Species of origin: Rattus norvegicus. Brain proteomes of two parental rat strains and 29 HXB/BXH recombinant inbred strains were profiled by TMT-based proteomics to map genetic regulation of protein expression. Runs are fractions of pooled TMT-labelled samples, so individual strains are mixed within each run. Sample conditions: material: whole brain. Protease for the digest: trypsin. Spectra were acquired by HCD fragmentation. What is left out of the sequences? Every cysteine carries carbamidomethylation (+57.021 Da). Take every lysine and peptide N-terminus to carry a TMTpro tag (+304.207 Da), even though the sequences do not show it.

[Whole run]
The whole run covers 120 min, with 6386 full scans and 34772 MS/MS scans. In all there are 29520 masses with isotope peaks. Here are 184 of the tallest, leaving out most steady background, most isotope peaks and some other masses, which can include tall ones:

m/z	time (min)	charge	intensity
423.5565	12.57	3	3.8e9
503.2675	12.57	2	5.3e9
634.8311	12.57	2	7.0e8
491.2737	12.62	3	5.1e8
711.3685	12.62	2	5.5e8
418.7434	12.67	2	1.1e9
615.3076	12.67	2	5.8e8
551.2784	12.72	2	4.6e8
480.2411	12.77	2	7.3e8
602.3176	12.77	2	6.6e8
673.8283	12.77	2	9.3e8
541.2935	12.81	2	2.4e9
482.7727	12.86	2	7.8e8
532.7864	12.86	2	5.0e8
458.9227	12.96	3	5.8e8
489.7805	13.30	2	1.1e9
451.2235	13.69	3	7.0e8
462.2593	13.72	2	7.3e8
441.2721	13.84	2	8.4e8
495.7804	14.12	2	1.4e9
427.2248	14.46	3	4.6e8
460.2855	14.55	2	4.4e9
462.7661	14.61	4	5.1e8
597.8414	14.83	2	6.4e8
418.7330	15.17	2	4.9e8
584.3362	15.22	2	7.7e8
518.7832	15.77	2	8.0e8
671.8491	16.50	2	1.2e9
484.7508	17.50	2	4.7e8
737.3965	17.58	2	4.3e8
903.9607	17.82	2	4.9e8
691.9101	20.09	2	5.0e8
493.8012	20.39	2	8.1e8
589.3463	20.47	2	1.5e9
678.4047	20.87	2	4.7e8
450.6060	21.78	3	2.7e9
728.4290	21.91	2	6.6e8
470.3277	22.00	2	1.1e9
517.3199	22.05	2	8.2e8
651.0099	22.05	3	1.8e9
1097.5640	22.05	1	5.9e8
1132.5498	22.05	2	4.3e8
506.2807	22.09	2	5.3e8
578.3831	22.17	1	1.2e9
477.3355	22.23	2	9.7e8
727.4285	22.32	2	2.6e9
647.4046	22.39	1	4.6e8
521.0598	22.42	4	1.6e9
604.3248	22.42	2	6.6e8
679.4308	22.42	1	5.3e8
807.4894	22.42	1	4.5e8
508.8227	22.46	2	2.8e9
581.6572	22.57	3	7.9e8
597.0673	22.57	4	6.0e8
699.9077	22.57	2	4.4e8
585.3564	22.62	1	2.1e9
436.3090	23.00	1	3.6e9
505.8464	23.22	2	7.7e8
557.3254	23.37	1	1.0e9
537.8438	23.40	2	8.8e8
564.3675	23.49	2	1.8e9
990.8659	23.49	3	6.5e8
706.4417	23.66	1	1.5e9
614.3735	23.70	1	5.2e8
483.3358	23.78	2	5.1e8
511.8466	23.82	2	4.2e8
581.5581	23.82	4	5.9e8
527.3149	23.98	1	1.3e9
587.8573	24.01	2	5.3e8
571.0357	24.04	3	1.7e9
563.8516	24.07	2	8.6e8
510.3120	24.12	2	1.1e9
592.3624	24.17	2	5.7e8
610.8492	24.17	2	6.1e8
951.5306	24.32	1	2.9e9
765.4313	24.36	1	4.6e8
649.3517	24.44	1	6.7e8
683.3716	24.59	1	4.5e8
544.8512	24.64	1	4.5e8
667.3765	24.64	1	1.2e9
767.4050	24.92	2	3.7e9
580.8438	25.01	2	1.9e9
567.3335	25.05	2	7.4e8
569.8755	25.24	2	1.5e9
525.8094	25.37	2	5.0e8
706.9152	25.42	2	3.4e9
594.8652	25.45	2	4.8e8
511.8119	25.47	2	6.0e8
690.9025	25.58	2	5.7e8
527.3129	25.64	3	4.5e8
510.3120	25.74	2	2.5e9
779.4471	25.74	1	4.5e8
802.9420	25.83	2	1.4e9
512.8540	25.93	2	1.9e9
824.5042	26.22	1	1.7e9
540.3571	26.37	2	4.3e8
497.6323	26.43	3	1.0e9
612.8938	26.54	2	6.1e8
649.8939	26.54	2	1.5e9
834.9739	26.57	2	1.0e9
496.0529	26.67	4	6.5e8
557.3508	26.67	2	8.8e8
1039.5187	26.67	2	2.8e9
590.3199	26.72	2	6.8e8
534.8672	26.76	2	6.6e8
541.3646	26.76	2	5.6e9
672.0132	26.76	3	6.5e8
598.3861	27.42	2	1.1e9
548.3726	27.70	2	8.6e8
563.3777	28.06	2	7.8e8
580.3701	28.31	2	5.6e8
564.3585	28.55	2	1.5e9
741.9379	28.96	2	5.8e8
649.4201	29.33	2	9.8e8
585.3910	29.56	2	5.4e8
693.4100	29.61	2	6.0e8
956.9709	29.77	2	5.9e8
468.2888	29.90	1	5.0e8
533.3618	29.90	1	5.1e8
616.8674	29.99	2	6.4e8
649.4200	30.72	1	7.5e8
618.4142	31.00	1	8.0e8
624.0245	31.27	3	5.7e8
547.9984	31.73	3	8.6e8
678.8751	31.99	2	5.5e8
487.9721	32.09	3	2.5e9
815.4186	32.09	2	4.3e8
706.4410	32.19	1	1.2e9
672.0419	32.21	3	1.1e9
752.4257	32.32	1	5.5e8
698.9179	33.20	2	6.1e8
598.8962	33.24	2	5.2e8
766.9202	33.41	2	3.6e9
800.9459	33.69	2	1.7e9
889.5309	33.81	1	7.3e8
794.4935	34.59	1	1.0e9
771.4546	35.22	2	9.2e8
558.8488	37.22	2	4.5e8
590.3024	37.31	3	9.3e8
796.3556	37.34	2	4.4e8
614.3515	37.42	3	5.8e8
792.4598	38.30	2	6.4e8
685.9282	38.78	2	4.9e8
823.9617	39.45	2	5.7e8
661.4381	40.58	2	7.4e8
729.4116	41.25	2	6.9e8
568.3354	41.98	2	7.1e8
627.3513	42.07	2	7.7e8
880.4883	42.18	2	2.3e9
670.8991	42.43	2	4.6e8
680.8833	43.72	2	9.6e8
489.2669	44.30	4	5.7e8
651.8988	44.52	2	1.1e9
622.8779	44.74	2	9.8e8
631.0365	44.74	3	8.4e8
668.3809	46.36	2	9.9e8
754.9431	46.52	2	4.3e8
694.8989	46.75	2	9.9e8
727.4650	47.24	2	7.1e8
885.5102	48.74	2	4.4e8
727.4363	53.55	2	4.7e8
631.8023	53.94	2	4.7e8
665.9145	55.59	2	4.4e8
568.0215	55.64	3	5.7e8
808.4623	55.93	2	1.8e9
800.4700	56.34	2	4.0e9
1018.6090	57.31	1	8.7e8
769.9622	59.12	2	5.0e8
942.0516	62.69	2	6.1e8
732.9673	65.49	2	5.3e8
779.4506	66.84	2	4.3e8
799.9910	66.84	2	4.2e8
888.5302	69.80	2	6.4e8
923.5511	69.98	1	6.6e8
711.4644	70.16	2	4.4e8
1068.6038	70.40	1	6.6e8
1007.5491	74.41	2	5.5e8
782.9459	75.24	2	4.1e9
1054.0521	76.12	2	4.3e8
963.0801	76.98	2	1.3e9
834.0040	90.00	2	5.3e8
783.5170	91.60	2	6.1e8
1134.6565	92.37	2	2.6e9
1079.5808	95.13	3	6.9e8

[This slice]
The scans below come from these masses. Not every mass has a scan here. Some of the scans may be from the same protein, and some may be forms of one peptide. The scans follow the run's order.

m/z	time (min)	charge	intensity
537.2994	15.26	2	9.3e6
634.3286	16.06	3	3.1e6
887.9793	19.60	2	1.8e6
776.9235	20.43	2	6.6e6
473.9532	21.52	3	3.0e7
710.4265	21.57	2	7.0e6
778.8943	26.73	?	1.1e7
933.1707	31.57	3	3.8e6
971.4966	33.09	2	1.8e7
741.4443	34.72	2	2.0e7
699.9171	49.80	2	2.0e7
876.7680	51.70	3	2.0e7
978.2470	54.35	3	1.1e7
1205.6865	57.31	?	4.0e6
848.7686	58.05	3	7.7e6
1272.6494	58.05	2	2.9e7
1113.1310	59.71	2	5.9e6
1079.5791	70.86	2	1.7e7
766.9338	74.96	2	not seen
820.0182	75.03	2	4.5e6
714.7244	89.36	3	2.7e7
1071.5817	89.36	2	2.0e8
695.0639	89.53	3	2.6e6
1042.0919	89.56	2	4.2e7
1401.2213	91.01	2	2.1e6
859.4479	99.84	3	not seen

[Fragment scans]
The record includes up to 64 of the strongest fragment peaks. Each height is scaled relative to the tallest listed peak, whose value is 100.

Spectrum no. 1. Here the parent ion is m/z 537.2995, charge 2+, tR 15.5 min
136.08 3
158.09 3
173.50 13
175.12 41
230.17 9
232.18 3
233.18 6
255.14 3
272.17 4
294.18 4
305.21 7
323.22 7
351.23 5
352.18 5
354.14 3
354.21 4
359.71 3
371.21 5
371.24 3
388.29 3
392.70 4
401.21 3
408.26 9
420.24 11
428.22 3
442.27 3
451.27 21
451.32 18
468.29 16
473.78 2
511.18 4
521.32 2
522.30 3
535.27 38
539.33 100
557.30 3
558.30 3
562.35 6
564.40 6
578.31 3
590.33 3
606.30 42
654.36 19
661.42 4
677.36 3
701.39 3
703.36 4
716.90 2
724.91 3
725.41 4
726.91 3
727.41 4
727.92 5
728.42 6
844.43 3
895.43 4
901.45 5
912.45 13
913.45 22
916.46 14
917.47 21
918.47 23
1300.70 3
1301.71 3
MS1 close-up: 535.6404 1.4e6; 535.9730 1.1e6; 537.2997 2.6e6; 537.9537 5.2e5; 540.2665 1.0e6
Ions assigned:
* 158.09 = y1-NH3
* 175.12 = y1
* 294.18 = internal PPV
* 305.21 = whole tag
* 354.21 = y3-NH3
* 371.24 = y3
* 420.24 = b1
* 451.27 = y4-NH3
* 468.29 = y4
* 522.30 = y5-NH3
* 535.27 = b2
* 539.33 = y5
* 578.31 = a3
* 606.30 = b3
* 654.36 = y6
* 703.36 = b4
Match: DDAPPVR, probability 95%
From: Eukaryotic translation initiation factor 4 gamma, 3 (Eif4g3, A0A8I6A378)

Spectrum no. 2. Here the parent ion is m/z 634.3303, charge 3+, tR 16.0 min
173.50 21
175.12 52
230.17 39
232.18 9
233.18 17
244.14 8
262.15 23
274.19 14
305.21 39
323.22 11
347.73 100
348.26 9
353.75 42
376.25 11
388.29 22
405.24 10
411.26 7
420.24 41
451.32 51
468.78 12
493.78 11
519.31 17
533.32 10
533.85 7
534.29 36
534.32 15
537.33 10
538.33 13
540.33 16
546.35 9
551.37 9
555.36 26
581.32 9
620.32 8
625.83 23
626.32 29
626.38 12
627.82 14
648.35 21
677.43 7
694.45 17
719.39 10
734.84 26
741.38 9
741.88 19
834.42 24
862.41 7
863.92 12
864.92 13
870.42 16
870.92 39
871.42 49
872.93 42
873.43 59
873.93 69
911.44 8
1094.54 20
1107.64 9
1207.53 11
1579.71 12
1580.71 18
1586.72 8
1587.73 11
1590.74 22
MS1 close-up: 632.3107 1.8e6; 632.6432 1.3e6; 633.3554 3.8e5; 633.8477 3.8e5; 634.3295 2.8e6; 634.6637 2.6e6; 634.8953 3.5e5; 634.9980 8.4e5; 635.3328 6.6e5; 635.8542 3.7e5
Ions assigned:
* 305.21 = whole tag
* 347.73 = y3++
* 405.24 = y4++
* 420.24 = b1
* 451.32 = y1
* 519.31 = b2
* 534.29 = y6++
* 648.35 = b3
* 677.43 = y3-NH3
* 694.45 = y3
* 719.39 = b4
* 741.38 = y10++
* 834.42 = b5
* 1207.53 = b8
Match: DVEADEEDSRK, probability 99%
From: Eukaryotic translation initiation factor 2 subunit 2 (Eif2s2, A6KI11)

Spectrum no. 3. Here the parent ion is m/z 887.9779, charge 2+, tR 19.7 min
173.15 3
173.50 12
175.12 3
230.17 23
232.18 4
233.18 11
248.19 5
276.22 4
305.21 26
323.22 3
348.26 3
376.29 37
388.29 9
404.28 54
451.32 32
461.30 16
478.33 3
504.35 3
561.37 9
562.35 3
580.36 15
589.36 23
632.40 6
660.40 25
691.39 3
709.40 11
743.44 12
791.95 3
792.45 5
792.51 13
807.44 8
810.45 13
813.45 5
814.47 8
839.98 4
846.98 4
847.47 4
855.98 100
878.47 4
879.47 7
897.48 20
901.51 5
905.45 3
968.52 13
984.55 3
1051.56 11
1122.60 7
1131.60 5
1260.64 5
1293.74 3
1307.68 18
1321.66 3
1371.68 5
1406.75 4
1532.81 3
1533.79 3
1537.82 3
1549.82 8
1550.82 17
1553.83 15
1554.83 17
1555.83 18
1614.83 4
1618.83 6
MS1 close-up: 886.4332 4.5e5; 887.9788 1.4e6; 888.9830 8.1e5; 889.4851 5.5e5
Ions assigned:
* 305.21 = whole tag
* 376.29 = a1
* 404.28 = b1
* 451.32 = y1
* 461.30 = b2
* 561.37 = a3
* 562.35 = y2-H2O
* 580.36 = y2
* 589.36 = b3
* 632.40 = a4
* 660.40 = b4
* 691.39 = y3-H2O
* 709.40 = y3
* 743.44 = b5-CH4SO
* 792.45 = y4-H2O
* 807.44 = b5
* 810.45 = y4
* 814.47 = b6-CH4SO
* 855.98 = prec-CH4SO++
* 878.47 = b6
* 879.47 = prec-NH3++
* 897.48 = y5
* 901.51 = b7-CH4SO
* 968.52 = y6
* 1051.56 = y7-CH4SO
* 1122.60 = y8-CH4SO
* 1131.60 = b9-CH4SO
* 1260.64 = b10-CH4SO
* 1307.68 = y10-CH4SO
* 1371.68 = y10
Match: VGQAM[Oxidation]ASTEEK, probability 99%
From: Dolichyl-diphosphooligosaccharide--protein glycosyltransferase subunit STT3A (Stt3a, A0A8I6AND0)

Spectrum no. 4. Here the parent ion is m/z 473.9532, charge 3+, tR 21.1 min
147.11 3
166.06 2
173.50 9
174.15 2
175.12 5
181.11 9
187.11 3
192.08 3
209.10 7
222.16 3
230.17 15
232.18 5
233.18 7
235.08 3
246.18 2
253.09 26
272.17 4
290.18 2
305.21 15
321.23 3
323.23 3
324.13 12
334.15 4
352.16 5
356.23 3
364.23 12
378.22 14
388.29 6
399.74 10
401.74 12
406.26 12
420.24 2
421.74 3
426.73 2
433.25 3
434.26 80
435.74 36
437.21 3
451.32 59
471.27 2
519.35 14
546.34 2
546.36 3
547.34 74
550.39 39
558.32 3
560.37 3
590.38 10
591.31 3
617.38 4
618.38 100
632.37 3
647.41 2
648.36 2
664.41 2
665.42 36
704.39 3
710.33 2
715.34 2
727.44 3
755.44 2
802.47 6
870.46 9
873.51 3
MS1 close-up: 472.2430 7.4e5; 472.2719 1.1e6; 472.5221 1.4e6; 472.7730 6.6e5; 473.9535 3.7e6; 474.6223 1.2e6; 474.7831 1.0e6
Ions assigned:
* 181.11 = internal AH-CO
* 209.10 = internal AH
* 253.09 = internal HD
* 305.21 = whole tag
* 324.13 = internal AHD
* 352.16 = internal HDV
* 378.22 = b4++
* 401.74 = y4++
* 406.26 = a1
* 426.73 = b5-H2O++
* 434.26 = b1
* 435.74 = b5++
* 437.21 = internal IAHD
* 451.32 = y1
* 519.35 = a2
* 547.34 = b2
* 550.39 = y2
* 590.38 = a3
* 618.38 = b3
* 647.41 = y3-H2O
* 665.42 = y3
* 727.44 = a4
* 755.44 = b4
* 802.47 = y4
* 870.46 = b5
* 873.51 = y5
Match: EIAHDVK, probability 99%
From: Amyloid beta precursor like protein 2 (Aplp2, P15943)

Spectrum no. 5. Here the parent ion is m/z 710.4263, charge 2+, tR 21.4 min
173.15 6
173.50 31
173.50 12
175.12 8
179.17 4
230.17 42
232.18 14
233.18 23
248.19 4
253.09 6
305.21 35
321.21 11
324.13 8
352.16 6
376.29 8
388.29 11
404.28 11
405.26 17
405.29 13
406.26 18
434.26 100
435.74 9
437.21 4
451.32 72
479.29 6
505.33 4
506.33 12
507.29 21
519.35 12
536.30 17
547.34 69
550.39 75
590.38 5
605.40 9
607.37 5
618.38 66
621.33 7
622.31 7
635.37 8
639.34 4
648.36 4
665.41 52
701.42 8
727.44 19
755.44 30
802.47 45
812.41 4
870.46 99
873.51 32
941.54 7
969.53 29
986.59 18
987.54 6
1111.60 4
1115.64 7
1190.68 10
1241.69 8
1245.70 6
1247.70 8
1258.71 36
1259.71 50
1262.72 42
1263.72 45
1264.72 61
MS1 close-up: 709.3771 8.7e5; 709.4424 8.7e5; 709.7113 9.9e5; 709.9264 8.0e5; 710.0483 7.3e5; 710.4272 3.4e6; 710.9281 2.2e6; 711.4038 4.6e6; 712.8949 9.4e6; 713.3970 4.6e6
The same neutral mass as scan 4, in a different charge state and at about the same time. Shared peaks include scan 4's b4, b5, b5++, y1, y2, y3, y4 and y5.
Ions assigned:
* 253.09 = internal HD
* 305.21 = whole tag
* 324.13 = internal AHD
* 352.16 = internal HDV
* 406.26 = a1
* 434.26 = b1
* 435.74 = b5++
* 437.21 = internal IAHD
* 451.32 = y1
* 519.35 = a2
* 547.34 = b2
* 550.39 = y2
* 590.38 = a3
* 618.38 = b3
* 665.41 = y3
* 701.42 = prec-H2O++
* 727.44 = a4
* 755.44 = b4
* 802.47 = y4
* 870.46 = b5
* 873.51 = y5
* 941.54 = a6
* 969.53 = b6
* 986.59 = y6
Match: EIAHDVK, probability 99%
From: Amyloid beta precursor like protein 2 (Aplp2, P15943)

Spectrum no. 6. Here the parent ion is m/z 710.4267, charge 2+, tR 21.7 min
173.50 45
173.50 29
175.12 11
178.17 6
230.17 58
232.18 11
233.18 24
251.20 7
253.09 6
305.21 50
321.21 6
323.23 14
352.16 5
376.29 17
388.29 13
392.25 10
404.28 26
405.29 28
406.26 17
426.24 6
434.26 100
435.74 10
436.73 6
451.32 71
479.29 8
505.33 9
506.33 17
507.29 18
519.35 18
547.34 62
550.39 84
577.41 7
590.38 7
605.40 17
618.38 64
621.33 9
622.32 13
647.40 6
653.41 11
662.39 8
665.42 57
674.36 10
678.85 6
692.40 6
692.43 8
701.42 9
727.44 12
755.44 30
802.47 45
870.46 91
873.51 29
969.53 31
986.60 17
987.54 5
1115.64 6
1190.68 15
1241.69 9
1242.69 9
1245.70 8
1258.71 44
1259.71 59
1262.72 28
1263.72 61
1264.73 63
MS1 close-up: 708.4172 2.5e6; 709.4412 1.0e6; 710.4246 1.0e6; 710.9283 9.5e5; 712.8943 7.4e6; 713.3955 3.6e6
The same precursor as scan 5 and at about the same time. The peaks in common include that scan's b5++, b6, y1, y2, y3, y4, y5 and y6.
Ions assigned:
* 253.09 = internal HD
* 305.21 = whole tag
* 352.16 = internal HDV
* 406.26 = a1
* 434.26 = b1
* 435.74 = b5++
* 451.32 = y1
* 519.35 = a2
* 547.34 = b2
* 550.39 = y2
* 590.38 = a3
* 618.38 = b3
* 647.40 = y3-H2O
* 665.42 = y3
* 701.42 = prec-H2O++
* 727.44 = a4
* 755.44 = b4
* 802.47 = y4
* 870.46 = b5
* 873.51 = y5
* 969.53 = b6
* 986.60 = y6
Match: EIAHDVK, probability 99%
From: Amyloid beta precursor like protein 2 (Aplp2, P15943)

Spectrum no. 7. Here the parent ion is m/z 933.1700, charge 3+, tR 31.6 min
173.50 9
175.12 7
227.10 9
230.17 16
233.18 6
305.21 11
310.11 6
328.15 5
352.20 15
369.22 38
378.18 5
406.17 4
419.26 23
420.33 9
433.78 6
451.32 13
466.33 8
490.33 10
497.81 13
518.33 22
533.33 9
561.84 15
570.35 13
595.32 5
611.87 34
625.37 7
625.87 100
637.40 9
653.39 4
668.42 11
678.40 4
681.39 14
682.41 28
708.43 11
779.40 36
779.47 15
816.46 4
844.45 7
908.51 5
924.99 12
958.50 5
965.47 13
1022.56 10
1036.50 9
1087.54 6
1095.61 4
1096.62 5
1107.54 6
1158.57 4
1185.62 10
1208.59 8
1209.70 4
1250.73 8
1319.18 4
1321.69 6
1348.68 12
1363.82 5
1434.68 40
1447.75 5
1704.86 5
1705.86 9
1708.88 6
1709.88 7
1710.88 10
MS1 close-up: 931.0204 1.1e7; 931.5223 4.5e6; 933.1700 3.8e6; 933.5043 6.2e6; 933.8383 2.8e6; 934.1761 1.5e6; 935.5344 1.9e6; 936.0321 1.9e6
Ions assigned:
* 175.12 = y1
* 227.10 = internal PE
* 305.21 = whole tag
* 328.15 = internal PET
* 352.20 = y3-NH3
* 369.22 = y3
* 433.78 = b2++
* 497.81 = b3++
* 533.33 = b4++
* 561.84 = b5++
* 595.32 = y5
* 625.87 = b6++
* 682.41 = b7++
* 779.40 = y7
* 908.51 = b12-NH3++
* 965.47 = y9
* 1036.50 = y10
* 1107.54 = y11
* 1208.59 = y12
* 1250.73 = b6
* 1363.82 = b7
* 1434.68 = y14
Match: KEQAGQIPETAAGEPSPEPPR, probability 99%
From: Eukaryotic translation initiation factor 4 gamma, 3 (Eif4g3, A0A8I6A378)

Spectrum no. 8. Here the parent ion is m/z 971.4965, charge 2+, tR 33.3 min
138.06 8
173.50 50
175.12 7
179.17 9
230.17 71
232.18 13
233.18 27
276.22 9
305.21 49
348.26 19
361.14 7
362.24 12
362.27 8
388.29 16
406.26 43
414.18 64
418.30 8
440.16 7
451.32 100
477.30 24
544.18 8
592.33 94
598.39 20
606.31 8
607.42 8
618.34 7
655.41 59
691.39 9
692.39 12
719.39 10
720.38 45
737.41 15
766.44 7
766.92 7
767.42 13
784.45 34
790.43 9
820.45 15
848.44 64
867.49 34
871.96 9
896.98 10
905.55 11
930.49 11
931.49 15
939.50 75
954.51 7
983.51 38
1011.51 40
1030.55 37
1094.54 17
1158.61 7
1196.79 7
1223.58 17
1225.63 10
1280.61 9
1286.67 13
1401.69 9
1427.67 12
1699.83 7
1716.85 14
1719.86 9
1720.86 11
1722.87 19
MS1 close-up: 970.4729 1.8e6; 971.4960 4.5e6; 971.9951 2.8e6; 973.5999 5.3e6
Ions assigned:
* 305.21 = whole tag
* 406.26 = b1
* 451.32 = y1
* 477.30 = b2
* 592.33 = b3
* 598.39 = y2
* 655.41 = y3
* 692.39 = a4
* 720.38 = b4
* 766.44 = y4-H2O
* 767.42 = y4-NH3
* 784.45 = y4
* 820.45 = a5
* 848.44 = b5
* 867.49 = y5-CH4SO
* 931.49 = y5
* 939.50 = prec-CH4SO++
* 983.51 = a6
* 1011.51 = b6
* 1030.55 = y6-CH4SO
* 1094.54 = y6
* 1158.61 = y7-CH4SO
* 1223.58 = b8-CH4SO
* 1280.61 = b9-CH4SO
* 1286.67 = y8-CH4SO
* 1427.67 = b10-CH4SO
Match: TADQQYM[Oxidation]EGFK, probability 99%
From: Hsp90 co-chaperone Cdc37 (Cdc37, Q63692)

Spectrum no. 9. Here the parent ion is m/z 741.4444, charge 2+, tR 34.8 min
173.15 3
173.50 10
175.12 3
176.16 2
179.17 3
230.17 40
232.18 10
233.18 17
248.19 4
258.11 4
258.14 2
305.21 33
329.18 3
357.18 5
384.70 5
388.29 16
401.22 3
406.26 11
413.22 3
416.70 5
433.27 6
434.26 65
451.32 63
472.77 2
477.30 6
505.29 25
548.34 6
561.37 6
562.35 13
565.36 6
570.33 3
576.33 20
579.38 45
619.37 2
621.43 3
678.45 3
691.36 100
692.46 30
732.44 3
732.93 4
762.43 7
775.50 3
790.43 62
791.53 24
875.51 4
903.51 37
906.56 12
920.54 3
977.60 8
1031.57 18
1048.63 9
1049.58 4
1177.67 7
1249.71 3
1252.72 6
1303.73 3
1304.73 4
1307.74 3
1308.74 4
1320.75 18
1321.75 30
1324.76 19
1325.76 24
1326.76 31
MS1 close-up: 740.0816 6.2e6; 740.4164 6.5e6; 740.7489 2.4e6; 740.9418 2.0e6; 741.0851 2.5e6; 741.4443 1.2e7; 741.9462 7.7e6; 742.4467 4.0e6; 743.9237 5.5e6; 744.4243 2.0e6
Ions assigned:
* 258.11 = internal AAD
* 305.21 = whole tag
* 357.18 = internal AADV
* 406.26 = a1
* 434.26 = b1
* 451.32 = y1
* 477.30 = a2
* 505.29 = b2
* 548.34 = a3
* 561.37 = y2-H2O
* 562.35 = y2-NH3
* 576.33 = b3
* 579.38 = y2
* 691.36 = b4
* 692.46 = y3
* 732.44 = prec-H2O++
* 732.93 = prec-NH3++
* 762.43 = a5
* 790.43 = b5
* 791.53 = y4
* 875.51 = a6
* 903.51 = b6
* 906.56 = y5
* 977.60 = y6
* 1031.57 = b7
* 1048.63 = y7
Match: EAADVIQK, probability 99%
From: Exocyst complex component 5 (Exoc5, P97878)

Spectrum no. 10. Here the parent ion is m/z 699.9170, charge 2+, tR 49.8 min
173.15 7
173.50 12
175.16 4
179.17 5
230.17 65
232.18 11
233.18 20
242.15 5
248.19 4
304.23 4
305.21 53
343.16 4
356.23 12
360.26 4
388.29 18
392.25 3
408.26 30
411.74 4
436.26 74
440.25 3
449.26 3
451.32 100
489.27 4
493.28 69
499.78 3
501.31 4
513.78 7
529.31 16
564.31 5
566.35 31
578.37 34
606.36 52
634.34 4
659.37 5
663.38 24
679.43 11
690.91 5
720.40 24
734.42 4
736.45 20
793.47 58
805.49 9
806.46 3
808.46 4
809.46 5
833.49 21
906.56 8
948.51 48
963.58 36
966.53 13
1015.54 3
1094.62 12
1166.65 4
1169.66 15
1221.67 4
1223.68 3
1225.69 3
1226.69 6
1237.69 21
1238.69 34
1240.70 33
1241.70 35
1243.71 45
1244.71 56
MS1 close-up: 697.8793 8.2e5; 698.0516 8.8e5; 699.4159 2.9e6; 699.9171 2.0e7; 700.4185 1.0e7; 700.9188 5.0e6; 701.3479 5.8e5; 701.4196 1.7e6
Ions assigned:
* 305.21 = whole tag
* 343.16 = internal GGLD
* 408.26 = a1
* 436.26 = b1
* 451.32 = y1
* 493.28 = b2
* 566.35 = y2
* 578.37 = a3
* 606.36 = b3
* 663.38 = b4
* 679.43 = y3
* 690.91 = prec-H2O++
* 720.40 = b5
* 736.45 = y4
* 793.47 = y5
* 805.49 = a6
* 833.49 = b6
* 906.56 = y6
* 948.51 = b7
* 963.58 = y7
Match: MGIGGLDK, probability 99%
From: Vesicle-fusing ATPase (Nsf, Q9QUL6)

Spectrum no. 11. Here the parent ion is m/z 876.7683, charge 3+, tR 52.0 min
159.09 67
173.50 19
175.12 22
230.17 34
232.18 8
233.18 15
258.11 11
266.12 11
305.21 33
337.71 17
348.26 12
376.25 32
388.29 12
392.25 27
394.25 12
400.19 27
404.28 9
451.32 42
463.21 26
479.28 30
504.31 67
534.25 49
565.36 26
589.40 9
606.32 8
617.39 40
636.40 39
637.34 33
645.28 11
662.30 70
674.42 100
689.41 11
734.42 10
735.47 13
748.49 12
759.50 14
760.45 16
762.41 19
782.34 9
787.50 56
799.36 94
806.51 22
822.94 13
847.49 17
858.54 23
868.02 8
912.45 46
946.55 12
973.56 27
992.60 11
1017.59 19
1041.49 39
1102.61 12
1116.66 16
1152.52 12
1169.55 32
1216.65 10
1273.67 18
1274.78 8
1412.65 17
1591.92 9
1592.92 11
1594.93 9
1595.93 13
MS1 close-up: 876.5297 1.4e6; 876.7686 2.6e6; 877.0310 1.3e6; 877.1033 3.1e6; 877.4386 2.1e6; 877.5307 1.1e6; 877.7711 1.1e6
Ions assigned:
* 159.09 = W immonium
* 175.12 = y1
* 258.11 = internal QE
* 266.12 = internal HQ
* 305.21 = whole tag
* 348.26 = a1
* 376.25 = b1
* 400.19 = y6++
* 463.21 = y3
* 504.31 = b2
* 534.25 = y4
* 589.40 = a3
* 617.39 = b3
* 645.28 = y5-NH3
* 662.30 = y5
* 674.42 = b4
* 759.50 = a5
* 782.34 = y6-NH3
* 787.50 = b5
* 799.36 = y6
* 858.54 = b6
* 912.45 = y7
* 973.56 = b7
* 1041.49 = y8
* 1102.61 = b8
* 1152.52 = y9-NH3
* 1169.55 = y9
* 1216.65 = b9
* 1273.67 = b10
* 1412.65 = y11
Match: AQLGIADENGWQEIHQACQR, probability 99%
From: SH3 and multiple ankyrin repeat domains protein 1 (Shank1, Q9WV48)

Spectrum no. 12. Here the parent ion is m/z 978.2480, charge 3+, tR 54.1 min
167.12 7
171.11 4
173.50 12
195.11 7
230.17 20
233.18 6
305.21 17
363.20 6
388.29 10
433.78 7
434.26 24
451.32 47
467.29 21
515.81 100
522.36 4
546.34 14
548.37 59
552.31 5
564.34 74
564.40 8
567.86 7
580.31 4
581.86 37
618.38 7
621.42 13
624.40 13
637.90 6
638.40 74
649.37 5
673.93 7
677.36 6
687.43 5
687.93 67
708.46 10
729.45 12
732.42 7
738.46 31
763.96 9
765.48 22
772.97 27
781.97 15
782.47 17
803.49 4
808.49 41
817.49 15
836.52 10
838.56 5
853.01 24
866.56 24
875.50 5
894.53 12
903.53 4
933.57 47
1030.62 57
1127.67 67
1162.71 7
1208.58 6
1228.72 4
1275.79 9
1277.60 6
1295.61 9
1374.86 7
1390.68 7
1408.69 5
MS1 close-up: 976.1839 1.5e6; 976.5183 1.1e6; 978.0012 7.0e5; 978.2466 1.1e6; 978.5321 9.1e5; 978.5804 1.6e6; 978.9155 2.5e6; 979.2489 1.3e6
Ions assigned:
* 167.12 = internal PP-CO
* 171.11 = internal GI
* 195.11 = internal PP
* 305.21 = whole tag
* 363.20 = internal PPPA
* 433.78 = b2++
* 434.26 = b1
* 451.32 = y1
* 467.29 = y7++
* 515.81 = y8++
* 546.34 = b4++
* 564.34 = y9++
* 564.40 = y2
* 581.86 = b5++
* 621.42 = y3
* 638.40 = b6++
* 687.93 = b7++
* 708.46 = y4
* 729.45 = b8-H2O++
* 738.46 = b8++
* 765.48 = y5
* 772.97 = b9-H2O++
* 781.97 = b9++
* 782.47 = b9++ isotope
* 808.49 = b10-H2O++
* 817.49 = b10++
* 836.52 = y6
* 838.56 = a2
* 853.01 = b11++
* 866.56 = b2
* 894.53 = b12-H2O++
* 903.53 = b12++
* 933.57 = y7
* 1030.62 = y8
* 1127.67 = y9
* 1162.71 = b5
* 1228.72 = y10
* 1275.79 = b6
* 1374.86 = b7
Match: EKPQALVTSAATPPPAGSGIK, probability 99%
From: Craniofacial development protein 1 (Cfdp1, Q75UQ2)

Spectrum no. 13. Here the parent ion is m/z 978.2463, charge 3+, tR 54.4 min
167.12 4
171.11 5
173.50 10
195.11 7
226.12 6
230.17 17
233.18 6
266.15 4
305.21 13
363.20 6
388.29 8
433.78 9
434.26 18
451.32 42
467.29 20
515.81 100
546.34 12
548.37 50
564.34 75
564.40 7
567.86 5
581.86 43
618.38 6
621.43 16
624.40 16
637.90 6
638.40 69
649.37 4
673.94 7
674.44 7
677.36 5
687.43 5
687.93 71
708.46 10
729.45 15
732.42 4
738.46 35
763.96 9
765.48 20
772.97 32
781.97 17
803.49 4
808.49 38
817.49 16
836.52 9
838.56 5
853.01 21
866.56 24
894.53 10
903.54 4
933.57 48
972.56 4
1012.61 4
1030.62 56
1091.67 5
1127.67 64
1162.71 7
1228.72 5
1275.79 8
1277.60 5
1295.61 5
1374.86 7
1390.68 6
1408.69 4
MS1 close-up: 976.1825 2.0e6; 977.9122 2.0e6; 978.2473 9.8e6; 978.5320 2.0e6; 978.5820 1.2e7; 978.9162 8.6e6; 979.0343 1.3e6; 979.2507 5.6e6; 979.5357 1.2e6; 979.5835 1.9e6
The same precursor as scan 12 and at about the same time. Shared peaks include scan 12's y6, y7, y7++, y8, y8++, y9, y9++ and y10.
Ions assigned:
* 167.12 = internal PP-CO
* 171.11 = internal GI
* 195.11 = internal PP
* 226.12 = internal PQ
* 266.15 = internal PPA
* 305.21 = whole tag
* 363.20 = internal PPPA
* 433.78 = b2++
* 434.26 = b1
* 451.32 = y1
* 467.29 = y7++
* 515.81 = y8++
* 546.34 = b4++
* 564.34 = y9++
* 564.40 = y2
* 581.86 = b5++
* 621.43 = y3
* 638.40 = b6++
* 687.93 = b7++
* 708.46 = y4
* 729.45 = b8-H2O++
* 738.46 = b8++
* 765.48 = y5
* 772.97 = b9-H2O++
* 781.97 = b9++
* 808.49 = b10-H2O++
* 817.49 = b10++
* 836.52 = y6
* 838.56 = a2
* 853.01 = b11++
* 866.56 = b2
* 894.53 = b12-H2O++
* 903.54 = b12++
* 933.57 = y7
* 1012.61 = y8-H2O
* 1030.62 = y8
* 1091.67 = b4
* 1127.67 = y9
* 1162.71 = b5
* 1228.72 = y10
* 1275.79 = b6
* 1374.86 = b7
Match: EKPQALVTSAATPPPAGSGIK, probability 99%
From: Craniofacial development protein 1 (Cfdp1, Q75UQ2)

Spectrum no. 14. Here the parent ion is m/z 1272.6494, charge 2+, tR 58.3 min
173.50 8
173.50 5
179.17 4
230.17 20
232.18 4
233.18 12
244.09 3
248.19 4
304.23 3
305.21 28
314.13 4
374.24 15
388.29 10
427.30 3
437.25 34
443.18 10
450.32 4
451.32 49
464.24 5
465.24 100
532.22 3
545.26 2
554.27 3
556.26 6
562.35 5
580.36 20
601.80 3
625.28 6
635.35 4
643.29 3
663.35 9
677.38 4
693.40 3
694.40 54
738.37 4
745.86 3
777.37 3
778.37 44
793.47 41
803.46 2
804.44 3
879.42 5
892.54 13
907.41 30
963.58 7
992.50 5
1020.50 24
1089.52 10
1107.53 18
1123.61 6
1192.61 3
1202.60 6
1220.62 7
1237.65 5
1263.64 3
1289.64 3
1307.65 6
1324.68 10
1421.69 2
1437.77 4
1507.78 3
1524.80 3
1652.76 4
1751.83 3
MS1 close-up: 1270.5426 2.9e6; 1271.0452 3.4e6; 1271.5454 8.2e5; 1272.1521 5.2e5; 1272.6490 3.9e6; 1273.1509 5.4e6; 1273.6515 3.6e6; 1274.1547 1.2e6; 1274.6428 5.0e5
Ions assigned:
* 244.09 = internal NE
* 305.21 = whole tag
* 314.13 = internal PTD
* 437.25 = a1
* 443.18 = internal PTDE
* 451.32 = y1
* 465.24 = b1
* 556.26 = internal PTDEL
* 562.35 = y2-H2O
* 580.36 = y2
* 635.35 = a3
* 643.29 = internal PTDELS
* 663.35 = b3
* 677.38 = y3-NH3
* 694.40 = y3
* 778.37 = b4
* 793.47 = y4
* 879.42 = a5
* 892.54 = y5
* 907.41 = b5
* 963.58 = y6
* 992.50 = a6
* 1020.50 = b6
* 1089.52 = b7-H2O
* 1107.53 = b7
* 1123.61 = y7
* 1192.61 = a8
* 1202.60 = b8-H2O
* 1220.62 = b8
* 1237.65 = y8
* 1263.64 = prec-H2O++
* 1289.64 = b9-H2O
* 1307.65 = b9
* 1324.68 = y9
* 1421.69 = b10
* 1437.77 = y10
* 1507.78 = y11-NH3
* 1524.80 = y11
* 1652.76 = b12
* 1751.83 = b13
Match: CPTDELSLSNCAVVNEK, probability 99%
From: Vesicle-fusing ATPase (Nsf, Q9QUL6)

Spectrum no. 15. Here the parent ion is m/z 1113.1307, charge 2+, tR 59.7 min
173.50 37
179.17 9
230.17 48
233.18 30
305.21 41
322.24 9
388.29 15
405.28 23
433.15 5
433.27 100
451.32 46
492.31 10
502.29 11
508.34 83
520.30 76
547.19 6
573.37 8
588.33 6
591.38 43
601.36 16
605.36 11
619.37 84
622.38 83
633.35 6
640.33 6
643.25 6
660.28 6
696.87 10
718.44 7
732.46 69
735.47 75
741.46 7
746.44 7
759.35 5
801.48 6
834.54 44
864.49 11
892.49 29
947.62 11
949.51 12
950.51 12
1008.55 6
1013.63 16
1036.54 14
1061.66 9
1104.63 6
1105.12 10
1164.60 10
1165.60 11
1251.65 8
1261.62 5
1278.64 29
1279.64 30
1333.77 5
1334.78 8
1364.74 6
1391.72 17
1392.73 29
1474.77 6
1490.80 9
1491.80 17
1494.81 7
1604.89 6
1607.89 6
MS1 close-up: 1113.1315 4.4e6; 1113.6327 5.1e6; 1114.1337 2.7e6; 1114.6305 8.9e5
Ions assigned:
* 305.21 = whole tag
* 405.28 = a1
* 433.15 = internal CGSQ
* 433.27 = b1
* 451.32 = y1
* 492.31 = a2
* 502.29 = b2-H2O
* 508.34 = y2
* 520.30 = b2
* 591.38 = a3
* 601.36 = b3-H2O
* 605.36 = y3-NH3
* 619.37 = b3
* 622.38 = y3
* 718.44 = y4-NH3
* 732.46 = b4
* 735.47 = y4
* 834.54 = y5
* 864.49 = a5
* 892.49 = b5
* 947.62 = y6
* 949.51 = b6
* 950.51 = b6 isotope
* 1008.55 = a7
* 1036.54 = b7
* 1061.66 = y7
* 1104.63 = prec-NH3++
* 1105.12 = prec-NH3++ isotope
* 1164.60 = b8
* 1165.60 = b8 isotope
* 1261.62 = b9-NH3
* 1278.64 = b9
* 1279.64 = b9 isotope
* 1333.77 = y10
* 1334.78 = y10 isotope
* 1391.72 = b10
* 1490.80 = b11
Match: QSVLCGSQNIVLNGK, probability 99%
From: Dynactin subunit 5 (Dctn5, A0A8I6A5Z1)

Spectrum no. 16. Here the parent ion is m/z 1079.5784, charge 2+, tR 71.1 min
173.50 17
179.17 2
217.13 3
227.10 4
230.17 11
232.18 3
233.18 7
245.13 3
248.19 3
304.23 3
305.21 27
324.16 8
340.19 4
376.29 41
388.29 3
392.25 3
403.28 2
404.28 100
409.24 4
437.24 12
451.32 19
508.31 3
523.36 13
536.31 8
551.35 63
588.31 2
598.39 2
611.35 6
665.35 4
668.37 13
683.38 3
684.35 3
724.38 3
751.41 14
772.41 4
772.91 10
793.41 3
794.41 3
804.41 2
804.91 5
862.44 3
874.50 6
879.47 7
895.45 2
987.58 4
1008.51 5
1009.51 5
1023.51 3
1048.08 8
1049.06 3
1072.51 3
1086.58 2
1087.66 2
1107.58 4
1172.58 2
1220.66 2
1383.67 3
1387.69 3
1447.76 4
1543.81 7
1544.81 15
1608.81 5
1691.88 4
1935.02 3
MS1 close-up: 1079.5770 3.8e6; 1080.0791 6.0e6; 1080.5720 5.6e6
Ions assigned:
* 217.13 = internal FP-CO
* 227.10 = internal PE
* 245.13 = internal FP
* 305.21 = whole tag
* 324.16 = internal PPE
* 340.19 = internal PEI
* 376.29 = a1
* 404.28 = b1
* 437.24 = internal PPEI
* 451.32 = y1
* 523.36 = a2
* 536.31 = internal PPEIV
* 551.35 = b2
* 611.35 = y2
* 665.35 = internal PPEIVE
* 668.37 = y3
* 751.41 = y4-CH4SO
* 772.41 = y11-CH4SO++
* 804.41 = y11++
* 874.50 = b5
* 879.47 = y5-CH4SO
* 987.58 = b6
* 1008.51 = y6-CH4SO
* 1009.51 = y6-CH4SO isotope
* 1072.51 = y6
* 1107.58 = y7-CH4SO
* 1220.66 = y8-CH4SO
* 1543.81 = y11-CH4SO
Match: VFPPEIVEQM[Oxidation]GCK, probability 99%
From: Vesicle-fusing ATPase (Nsf, Q9QUL6)

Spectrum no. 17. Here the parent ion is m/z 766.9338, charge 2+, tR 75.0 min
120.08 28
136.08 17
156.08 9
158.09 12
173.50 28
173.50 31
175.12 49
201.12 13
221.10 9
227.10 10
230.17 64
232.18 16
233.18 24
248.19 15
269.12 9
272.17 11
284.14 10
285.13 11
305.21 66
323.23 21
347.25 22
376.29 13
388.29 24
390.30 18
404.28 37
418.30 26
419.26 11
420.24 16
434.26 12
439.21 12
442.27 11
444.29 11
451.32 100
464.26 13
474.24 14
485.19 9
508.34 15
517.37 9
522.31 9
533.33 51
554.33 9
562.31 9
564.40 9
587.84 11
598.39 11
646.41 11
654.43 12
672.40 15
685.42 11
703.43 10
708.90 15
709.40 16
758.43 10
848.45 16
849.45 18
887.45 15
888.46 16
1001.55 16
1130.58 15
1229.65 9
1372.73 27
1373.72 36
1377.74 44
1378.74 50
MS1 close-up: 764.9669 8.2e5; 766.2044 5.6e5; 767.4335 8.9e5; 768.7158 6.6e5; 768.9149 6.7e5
Ions assigned:
* 120.08 = F immonium
* 305.21 = whole tag
* 390.30 = a1
* 418.30 = b1
* 451.32 = y1
* 533.33 = b2
* 598.39 = y2
* 685.42 = y3
* 848.45 = b4
Match: LDWESFK, probability 90%
From: Craniofacial development protein 1 (Cfdp1, Q75UQ2)

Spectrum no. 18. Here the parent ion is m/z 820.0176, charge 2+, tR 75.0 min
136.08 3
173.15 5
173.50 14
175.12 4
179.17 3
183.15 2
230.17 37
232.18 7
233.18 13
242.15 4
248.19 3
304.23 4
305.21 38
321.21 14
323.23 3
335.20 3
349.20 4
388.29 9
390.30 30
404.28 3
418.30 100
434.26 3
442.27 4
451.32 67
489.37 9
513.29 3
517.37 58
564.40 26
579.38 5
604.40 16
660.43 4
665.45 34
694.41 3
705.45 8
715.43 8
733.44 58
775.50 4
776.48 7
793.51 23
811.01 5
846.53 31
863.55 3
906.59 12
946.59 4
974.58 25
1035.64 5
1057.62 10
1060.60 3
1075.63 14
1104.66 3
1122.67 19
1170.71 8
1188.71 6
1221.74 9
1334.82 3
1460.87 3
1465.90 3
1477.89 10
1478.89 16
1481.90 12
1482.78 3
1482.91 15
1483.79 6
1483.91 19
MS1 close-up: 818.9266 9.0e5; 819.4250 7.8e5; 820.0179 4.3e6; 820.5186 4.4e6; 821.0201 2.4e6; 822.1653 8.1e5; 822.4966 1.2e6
Ions assigned:
* 242.15 = internal IQ
* 305.21 = whole tag
* 390.30 = a1
* 418.30 = b1
* 451.32 = y1
* 489.37 = a2
* 517.37 = b2
* 564.40 = y2
* 604.40 = b3
* 665.45 = y3
* 705.45 = a4
* 715.43 = b4-H2O
* 733.44 = b4
* 775.50 = y4-H2O
* 776.48 = y4-NH3
* 793.51 = y4
* 811.01 = prec-H2O++
* 846.53 = b5
* 906.59 = y5
* 946.59 = a6
* 974.58 = b6
* 1035.64 = y6
* 1057.62 = b7-H2O
* 1075.63 = b7
* 1104.66 = y7-H2O
* 1122.67 = y7
* 1170.71 = b8-H2O
* 1188.71 = b8
* 1221.74 = y8
Match: LVSEIQTLK, probability 99%
From: Tax1-binding protein 1 homolog (Tax1bp1, Q66HA4)

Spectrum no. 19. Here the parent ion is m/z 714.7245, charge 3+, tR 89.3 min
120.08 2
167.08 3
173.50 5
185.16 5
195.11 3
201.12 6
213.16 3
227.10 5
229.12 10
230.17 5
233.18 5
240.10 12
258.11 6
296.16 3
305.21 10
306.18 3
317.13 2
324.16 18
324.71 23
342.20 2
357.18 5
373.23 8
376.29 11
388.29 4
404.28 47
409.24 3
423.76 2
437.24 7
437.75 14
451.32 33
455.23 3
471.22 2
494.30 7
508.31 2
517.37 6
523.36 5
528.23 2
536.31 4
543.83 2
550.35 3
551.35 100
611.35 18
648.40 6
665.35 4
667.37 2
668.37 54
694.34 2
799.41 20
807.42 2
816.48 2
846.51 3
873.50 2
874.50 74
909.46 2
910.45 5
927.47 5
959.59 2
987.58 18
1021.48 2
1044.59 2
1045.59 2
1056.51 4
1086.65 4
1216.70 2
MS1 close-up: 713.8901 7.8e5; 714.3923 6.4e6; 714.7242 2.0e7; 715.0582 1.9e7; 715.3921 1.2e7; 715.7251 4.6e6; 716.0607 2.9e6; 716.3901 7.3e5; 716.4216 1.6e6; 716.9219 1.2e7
Against scan 16, this peptide measures about 15.99 Da lighter. The peaks in common include scan 16's b1, b2, b5, b6, y1, y2 and y3. Shifted by that mass: that scan's y6 to 1056.51.
Ions assigned:
* 120.08 = F immonium
* 185.16 = internal IV-CO
* 195.11 = internal PP
* 201.12 = internal VE-CO
* 213.16 = internal IV
* 227.10 = internal PE
* 229.12 = internal VE
* 240.10 = internal EQ-H2O
* 258.11 = internal EQ
* 305.21 = whole tag
* 306.18 = y2++
* 317.13 = internal QMG
* 324.16 = internal PPE
* 342.20 = internal EIV
* 357.18 = internal VEQ
* 376.29 = a1
* 404.28 = b1
* 437.24 = internal PPEI
* 451.32 = y1
* 471.22 = internal FPPE
* 523.36 = a2
* 536.31 = internal PPEIV
* 551.35 = b2
* 611.35 = y2
* 648.40 = b3
* 665.35 = internal PPEIVE
* 668.37 = y3
* 799.41 = y4
* 846.51 = a5
* 874.50 = b5
* 910.45 = y5-NH3
* 927.47 = y5
* 959.59 = a6
* 987.58 = b6
* 1056.51 = y6
* 1086.65 = b7
Match: VFPPEIVEQMGCK, probability 99%
From: Vesicle-fusing ATPase (Nsf, Q9QUL6)

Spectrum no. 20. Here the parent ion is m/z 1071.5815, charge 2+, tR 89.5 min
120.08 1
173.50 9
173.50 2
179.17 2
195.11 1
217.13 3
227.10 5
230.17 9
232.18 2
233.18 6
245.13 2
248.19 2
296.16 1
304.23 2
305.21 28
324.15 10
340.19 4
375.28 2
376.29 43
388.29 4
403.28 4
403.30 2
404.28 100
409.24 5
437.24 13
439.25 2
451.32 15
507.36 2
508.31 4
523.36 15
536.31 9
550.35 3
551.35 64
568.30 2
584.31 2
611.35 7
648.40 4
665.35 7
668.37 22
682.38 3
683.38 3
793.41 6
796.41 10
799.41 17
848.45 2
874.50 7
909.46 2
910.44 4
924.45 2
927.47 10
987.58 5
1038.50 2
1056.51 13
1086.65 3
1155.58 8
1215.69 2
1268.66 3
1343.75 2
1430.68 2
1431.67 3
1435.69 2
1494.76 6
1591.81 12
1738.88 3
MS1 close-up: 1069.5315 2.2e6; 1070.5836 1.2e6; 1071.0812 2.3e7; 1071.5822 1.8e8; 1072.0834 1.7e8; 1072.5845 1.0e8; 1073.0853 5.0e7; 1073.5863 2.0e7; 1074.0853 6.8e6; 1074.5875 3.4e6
Same neutral mass as scan 19, in a different charge state and at about the same time. Recurring here: scan 19's b6, b7, y1, y2, y3, y4, y5 and y6.
Ions assigned:
* 120.08 = F immonium
* 195.11 = internal PP
* 217.13 = internal FP-CO
* 227.10 = internal PE
* 245.13 = internal FP
* 305.21 = whole tag
* 324.15 = internal PPE
* 340.19 = internal PEI
* 376.29 = a1
* 404.28 = b1
* 437.24 = internal PPEI
* 439.25 = internal PEIV
* 451.32 = y1
* 523.36 = a2
* 536.31 = internal PPEIV
* 551.35 = b2
* 568.30 = internal PEIVE
* 611.35 = y2
* 648.40 = b3
* 665.35 = internal PPEIVE
* 668.37 = y3
* 796.41 = y11++
* 799.41 = y4
* 874.50 = b5
* 910.44 = y5-NH3
* 927.47 = y5
* 987.58 = b6
* 1038.50 = y6-H2O
* 1056.51 = y6
* 1086.65 = b7
* 1155.58 = y7
* 1215.69 = b8
* 1268.66 = y8
* 1343.75 = b9
* 1494.76 = y10
* 1591.81 = y11
* 1738.88 = y12
Match: VFPPEIVEQMGCK, probability 99%
From: Vesicle-fusing ATPase (Nsf, Q9QUL6)

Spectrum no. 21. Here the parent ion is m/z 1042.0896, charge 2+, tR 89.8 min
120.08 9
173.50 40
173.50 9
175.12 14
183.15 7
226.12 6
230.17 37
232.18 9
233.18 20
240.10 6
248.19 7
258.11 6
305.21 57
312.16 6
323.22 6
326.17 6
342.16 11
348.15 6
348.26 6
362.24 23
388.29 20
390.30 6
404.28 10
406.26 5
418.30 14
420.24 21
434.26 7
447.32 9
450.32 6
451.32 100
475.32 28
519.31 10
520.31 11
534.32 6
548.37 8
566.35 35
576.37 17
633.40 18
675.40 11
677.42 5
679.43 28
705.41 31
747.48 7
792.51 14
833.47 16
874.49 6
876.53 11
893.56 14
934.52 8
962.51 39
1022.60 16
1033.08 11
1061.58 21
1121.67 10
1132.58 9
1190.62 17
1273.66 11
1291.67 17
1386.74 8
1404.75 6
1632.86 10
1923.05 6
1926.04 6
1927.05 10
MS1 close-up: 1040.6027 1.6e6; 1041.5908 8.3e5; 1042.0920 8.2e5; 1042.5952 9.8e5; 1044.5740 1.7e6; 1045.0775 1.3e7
Ions assigned:
* 240.10 = internal EQ-H2O
* 258.11 = internal EQ
* 305.21 = whole tag
* 362.24 = b1
* 447.32 = a2
* 451.32 = y1
* 475.32 = b2
* 548.37 = a3
* 566.35 = y2
* 576.37 = b3
* 677.42 = a4
* 679.43 = y3
* 705.41 = b4
* 792.51 = y4
* 833.47 = b5
* 893.56 = y5
* 934.52 = a6
* 962.51 = b6
* 1022.60 = y6
* 1033.08 = prec-H2O++
* 1061.58 = b7
* 1121.67 = y7
* 1190.62 = b8
* 1273.66 = b9-H2O
* 1291.67 = b9
* 1386.74 = b10-H2O
* 1404.75 = b10
* 1632.86 = b12
Match: GLTEQEVETILDK, probability 99%
From: Cullin-3 (Cul3, B5DF89)

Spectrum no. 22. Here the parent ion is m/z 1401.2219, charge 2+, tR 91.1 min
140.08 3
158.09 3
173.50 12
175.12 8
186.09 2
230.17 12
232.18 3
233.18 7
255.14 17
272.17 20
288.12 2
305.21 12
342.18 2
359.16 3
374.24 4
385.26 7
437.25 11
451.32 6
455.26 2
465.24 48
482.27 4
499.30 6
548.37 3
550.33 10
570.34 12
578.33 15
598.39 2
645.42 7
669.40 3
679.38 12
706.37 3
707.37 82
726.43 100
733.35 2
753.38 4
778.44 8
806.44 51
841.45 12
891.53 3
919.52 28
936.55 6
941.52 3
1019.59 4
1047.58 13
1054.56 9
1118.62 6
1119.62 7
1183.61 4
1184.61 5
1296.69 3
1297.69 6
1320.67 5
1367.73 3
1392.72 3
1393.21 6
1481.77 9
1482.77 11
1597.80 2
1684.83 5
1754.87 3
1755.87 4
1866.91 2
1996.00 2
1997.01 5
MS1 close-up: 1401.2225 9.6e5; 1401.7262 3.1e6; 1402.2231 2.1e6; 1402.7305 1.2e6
Ions assigned:
* 158.09 = y1-NH3
* 175.12 = y1
* 186.09 = internal NA
* 255.14 = y2-NH3
* 272.17 = y2
* 305.21 = whole tag
* 342.18 = internal GVAN
* 385.26 = y3
* 437.25 = a1
* 465.24 = b1
* 482.27 = y4-NH3
* 499.30 = y4
* 550.33 = a2
* 570.34 = y5
* 578.33 = b2
* 669.40 = y6
* 679.38 = a3
* 707.37 = b3
* 726.43 = y7
* 778.44 = a4
* 806.44 = b4
* 841.45 = y8
* 891.53 = a5
* 919.52 = b5
* 1019.59 = a6
* 1047.58 = b6
* 1054.56 = y10
* 1118.62 = b7
* 1119.62 = b7 isotope
* 1183.61 = y11
* 1184.61 = y11 isotope
* 1296.69 = y12
* 1320.67 = b9
* 1367.73 = y13
* 1392.72 = prec-NH3++
* 1393.21 = prec-NH3++ isotope
* 1481.77 = y14
* 1482.77 = y14 isotope
* 1754.87 = y17
* 1755.87 = y17 isotope
* 1996.00 = y19
* 1997.01 = y19 isotope
Match: CLEVLQASDNALENVDGVANLPR, probability 99%
From: Geranylgeranyl transferase type-2 subunit alpha (Rabggta, Q08602)

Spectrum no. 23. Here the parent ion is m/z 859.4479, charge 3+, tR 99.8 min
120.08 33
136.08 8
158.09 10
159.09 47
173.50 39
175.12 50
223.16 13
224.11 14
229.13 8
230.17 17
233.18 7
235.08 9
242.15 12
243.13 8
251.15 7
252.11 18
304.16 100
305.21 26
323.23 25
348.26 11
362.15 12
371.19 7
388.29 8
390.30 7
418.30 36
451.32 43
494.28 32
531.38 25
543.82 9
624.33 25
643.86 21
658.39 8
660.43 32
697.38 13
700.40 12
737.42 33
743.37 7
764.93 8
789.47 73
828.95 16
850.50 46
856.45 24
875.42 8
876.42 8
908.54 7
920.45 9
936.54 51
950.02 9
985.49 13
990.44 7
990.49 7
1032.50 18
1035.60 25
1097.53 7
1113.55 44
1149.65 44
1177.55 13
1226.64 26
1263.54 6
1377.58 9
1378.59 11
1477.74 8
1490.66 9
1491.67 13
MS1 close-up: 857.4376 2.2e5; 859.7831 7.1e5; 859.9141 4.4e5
Ions assigned:
* 120.08 = F immonium
* 158.09 = y1-NH3
* 175.12 = y1
* 223.16 = internal HI-CO
* 224.11 = internal NH-CO
* 242.15 = internal IQ
* 243.13 = internal LE
* 251.15 = internal HI
* 252.11 = internal NH
* 304.16 = y2
* 305.21 = whole tag
* 371.19 = internal IQE
* 390.30 = a1
* 418.30 = b1
* 531.38 = b2
* 643.86 = b8++
* 660.43 = b3
* 700.40 = b9++
* 743.37 = y6-CH4SO
* 789.47 = b4
* 828.95 = b11++
* 856.45 = y7-CH4SO
* 908.54 = a5
* 920.45 = y7
* 936.54 = b5
* 985.49 = y8-CH4SO
* 1035.60 = b6
* 1113.55 = y9-CH4SO
* 1149.65 = b7
* 1177.55 = y9
* 1226.64 = y10-CH4SO
* 1477.74 = y12-CH4SO
Match: LLEEFVNHIQELQIM[Oxidation]DER, probability 99%
From: Exocyst complex component 5 (Exoc5, P97878)

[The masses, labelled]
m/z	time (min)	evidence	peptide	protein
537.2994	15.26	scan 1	DDAPPVR	Eif4g3
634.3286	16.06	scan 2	DVEADEEDSRK	Eif2s2
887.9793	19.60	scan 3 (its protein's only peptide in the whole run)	VGQAM[Oxidation]ASTEEK	Stt3a (rests on one peptide)
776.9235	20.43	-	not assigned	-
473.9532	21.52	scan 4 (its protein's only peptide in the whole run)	EIAHDVK	Aplp2 (rests on one peptide)
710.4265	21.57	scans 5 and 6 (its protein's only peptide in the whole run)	EIAHDVK	Aplp2 (rests on one peptide)
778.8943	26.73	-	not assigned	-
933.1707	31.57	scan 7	KEQAGQIPETAAGEPSPEPPR	Eif4g3
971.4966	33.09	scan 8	TADQQYM[Oxidation]EGFK	Cdc37
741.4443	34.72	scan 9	EAADVIQK	Exoc5
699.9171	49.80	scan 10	MGIGGLDK	Nsf
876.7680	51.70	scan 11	AQLGIADENGWQEIHQACQR	Shank1
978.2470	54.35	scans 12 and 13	EKPQALVTSAATPPPAGSGIK	Cfdp1
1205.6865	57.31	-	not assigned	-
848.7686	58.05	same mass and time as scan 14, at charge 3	CPTDELSLSNCAVVNEK	Nsf
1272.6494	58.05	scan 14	CPTDELSLSNCAVVNEK	Nsf
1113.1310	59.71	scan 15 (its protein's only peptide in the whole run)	QSVLCGSQNIVLNGK	Dctn5 (rests on one peptide)
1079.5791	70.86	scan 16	VFPPEIVEQM[Oxidation]GCK	Nsf
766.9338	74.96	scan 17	LDWESFK	Cfdp1
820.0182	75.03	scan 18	LVSEIQTLK	Tax1bp1
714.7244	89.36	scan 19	VFPPEIVEQMGCK	Nsf
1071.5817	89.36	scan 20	VFPPEIVEQMGCK	Nsf
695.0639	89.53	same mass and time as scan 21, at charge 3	GLTEQEVETILDK	Cul3
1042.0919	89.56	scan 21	GLTEQEVETILDK	Cul3
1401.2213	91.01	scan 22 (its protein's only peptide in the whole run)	CLEVLQASDNALENVDGVANLPR	Rabggta (rests on one peptide)
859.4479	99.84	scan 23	LLEEFVNHIQELQIM[Oxidation]DER	Exoc5

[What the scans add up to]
- Scans 1 and 7: 2 peptides of Eukaryotic translation initiation factor 4 gamma, 3 (Eif4g3, A0A8I6A378). These scans cover residues 435-455 and 497-503 of its 1769 residues.
- Scans 9 and 23: 2 peptides of Exocyst complex component 5 (Exoc5, P97878). These scans cover residues 42-59 and 158-165 of its 708 residues.
- Scans 10, 14, 16, 19 and 20: 3 peptides of Vesicle-fusing ATPase (Nsf, Q9QUL6). These scans cover residues 11-27, 218-225 and 239-251 of its 744 residues.
- Scans 12, 13 and 17: 2 peptides of Craniofacial development protein 1 (Cfdp1, Q75UQ2). These scans cover residues 195-215 and 242-248 of its 295 residues.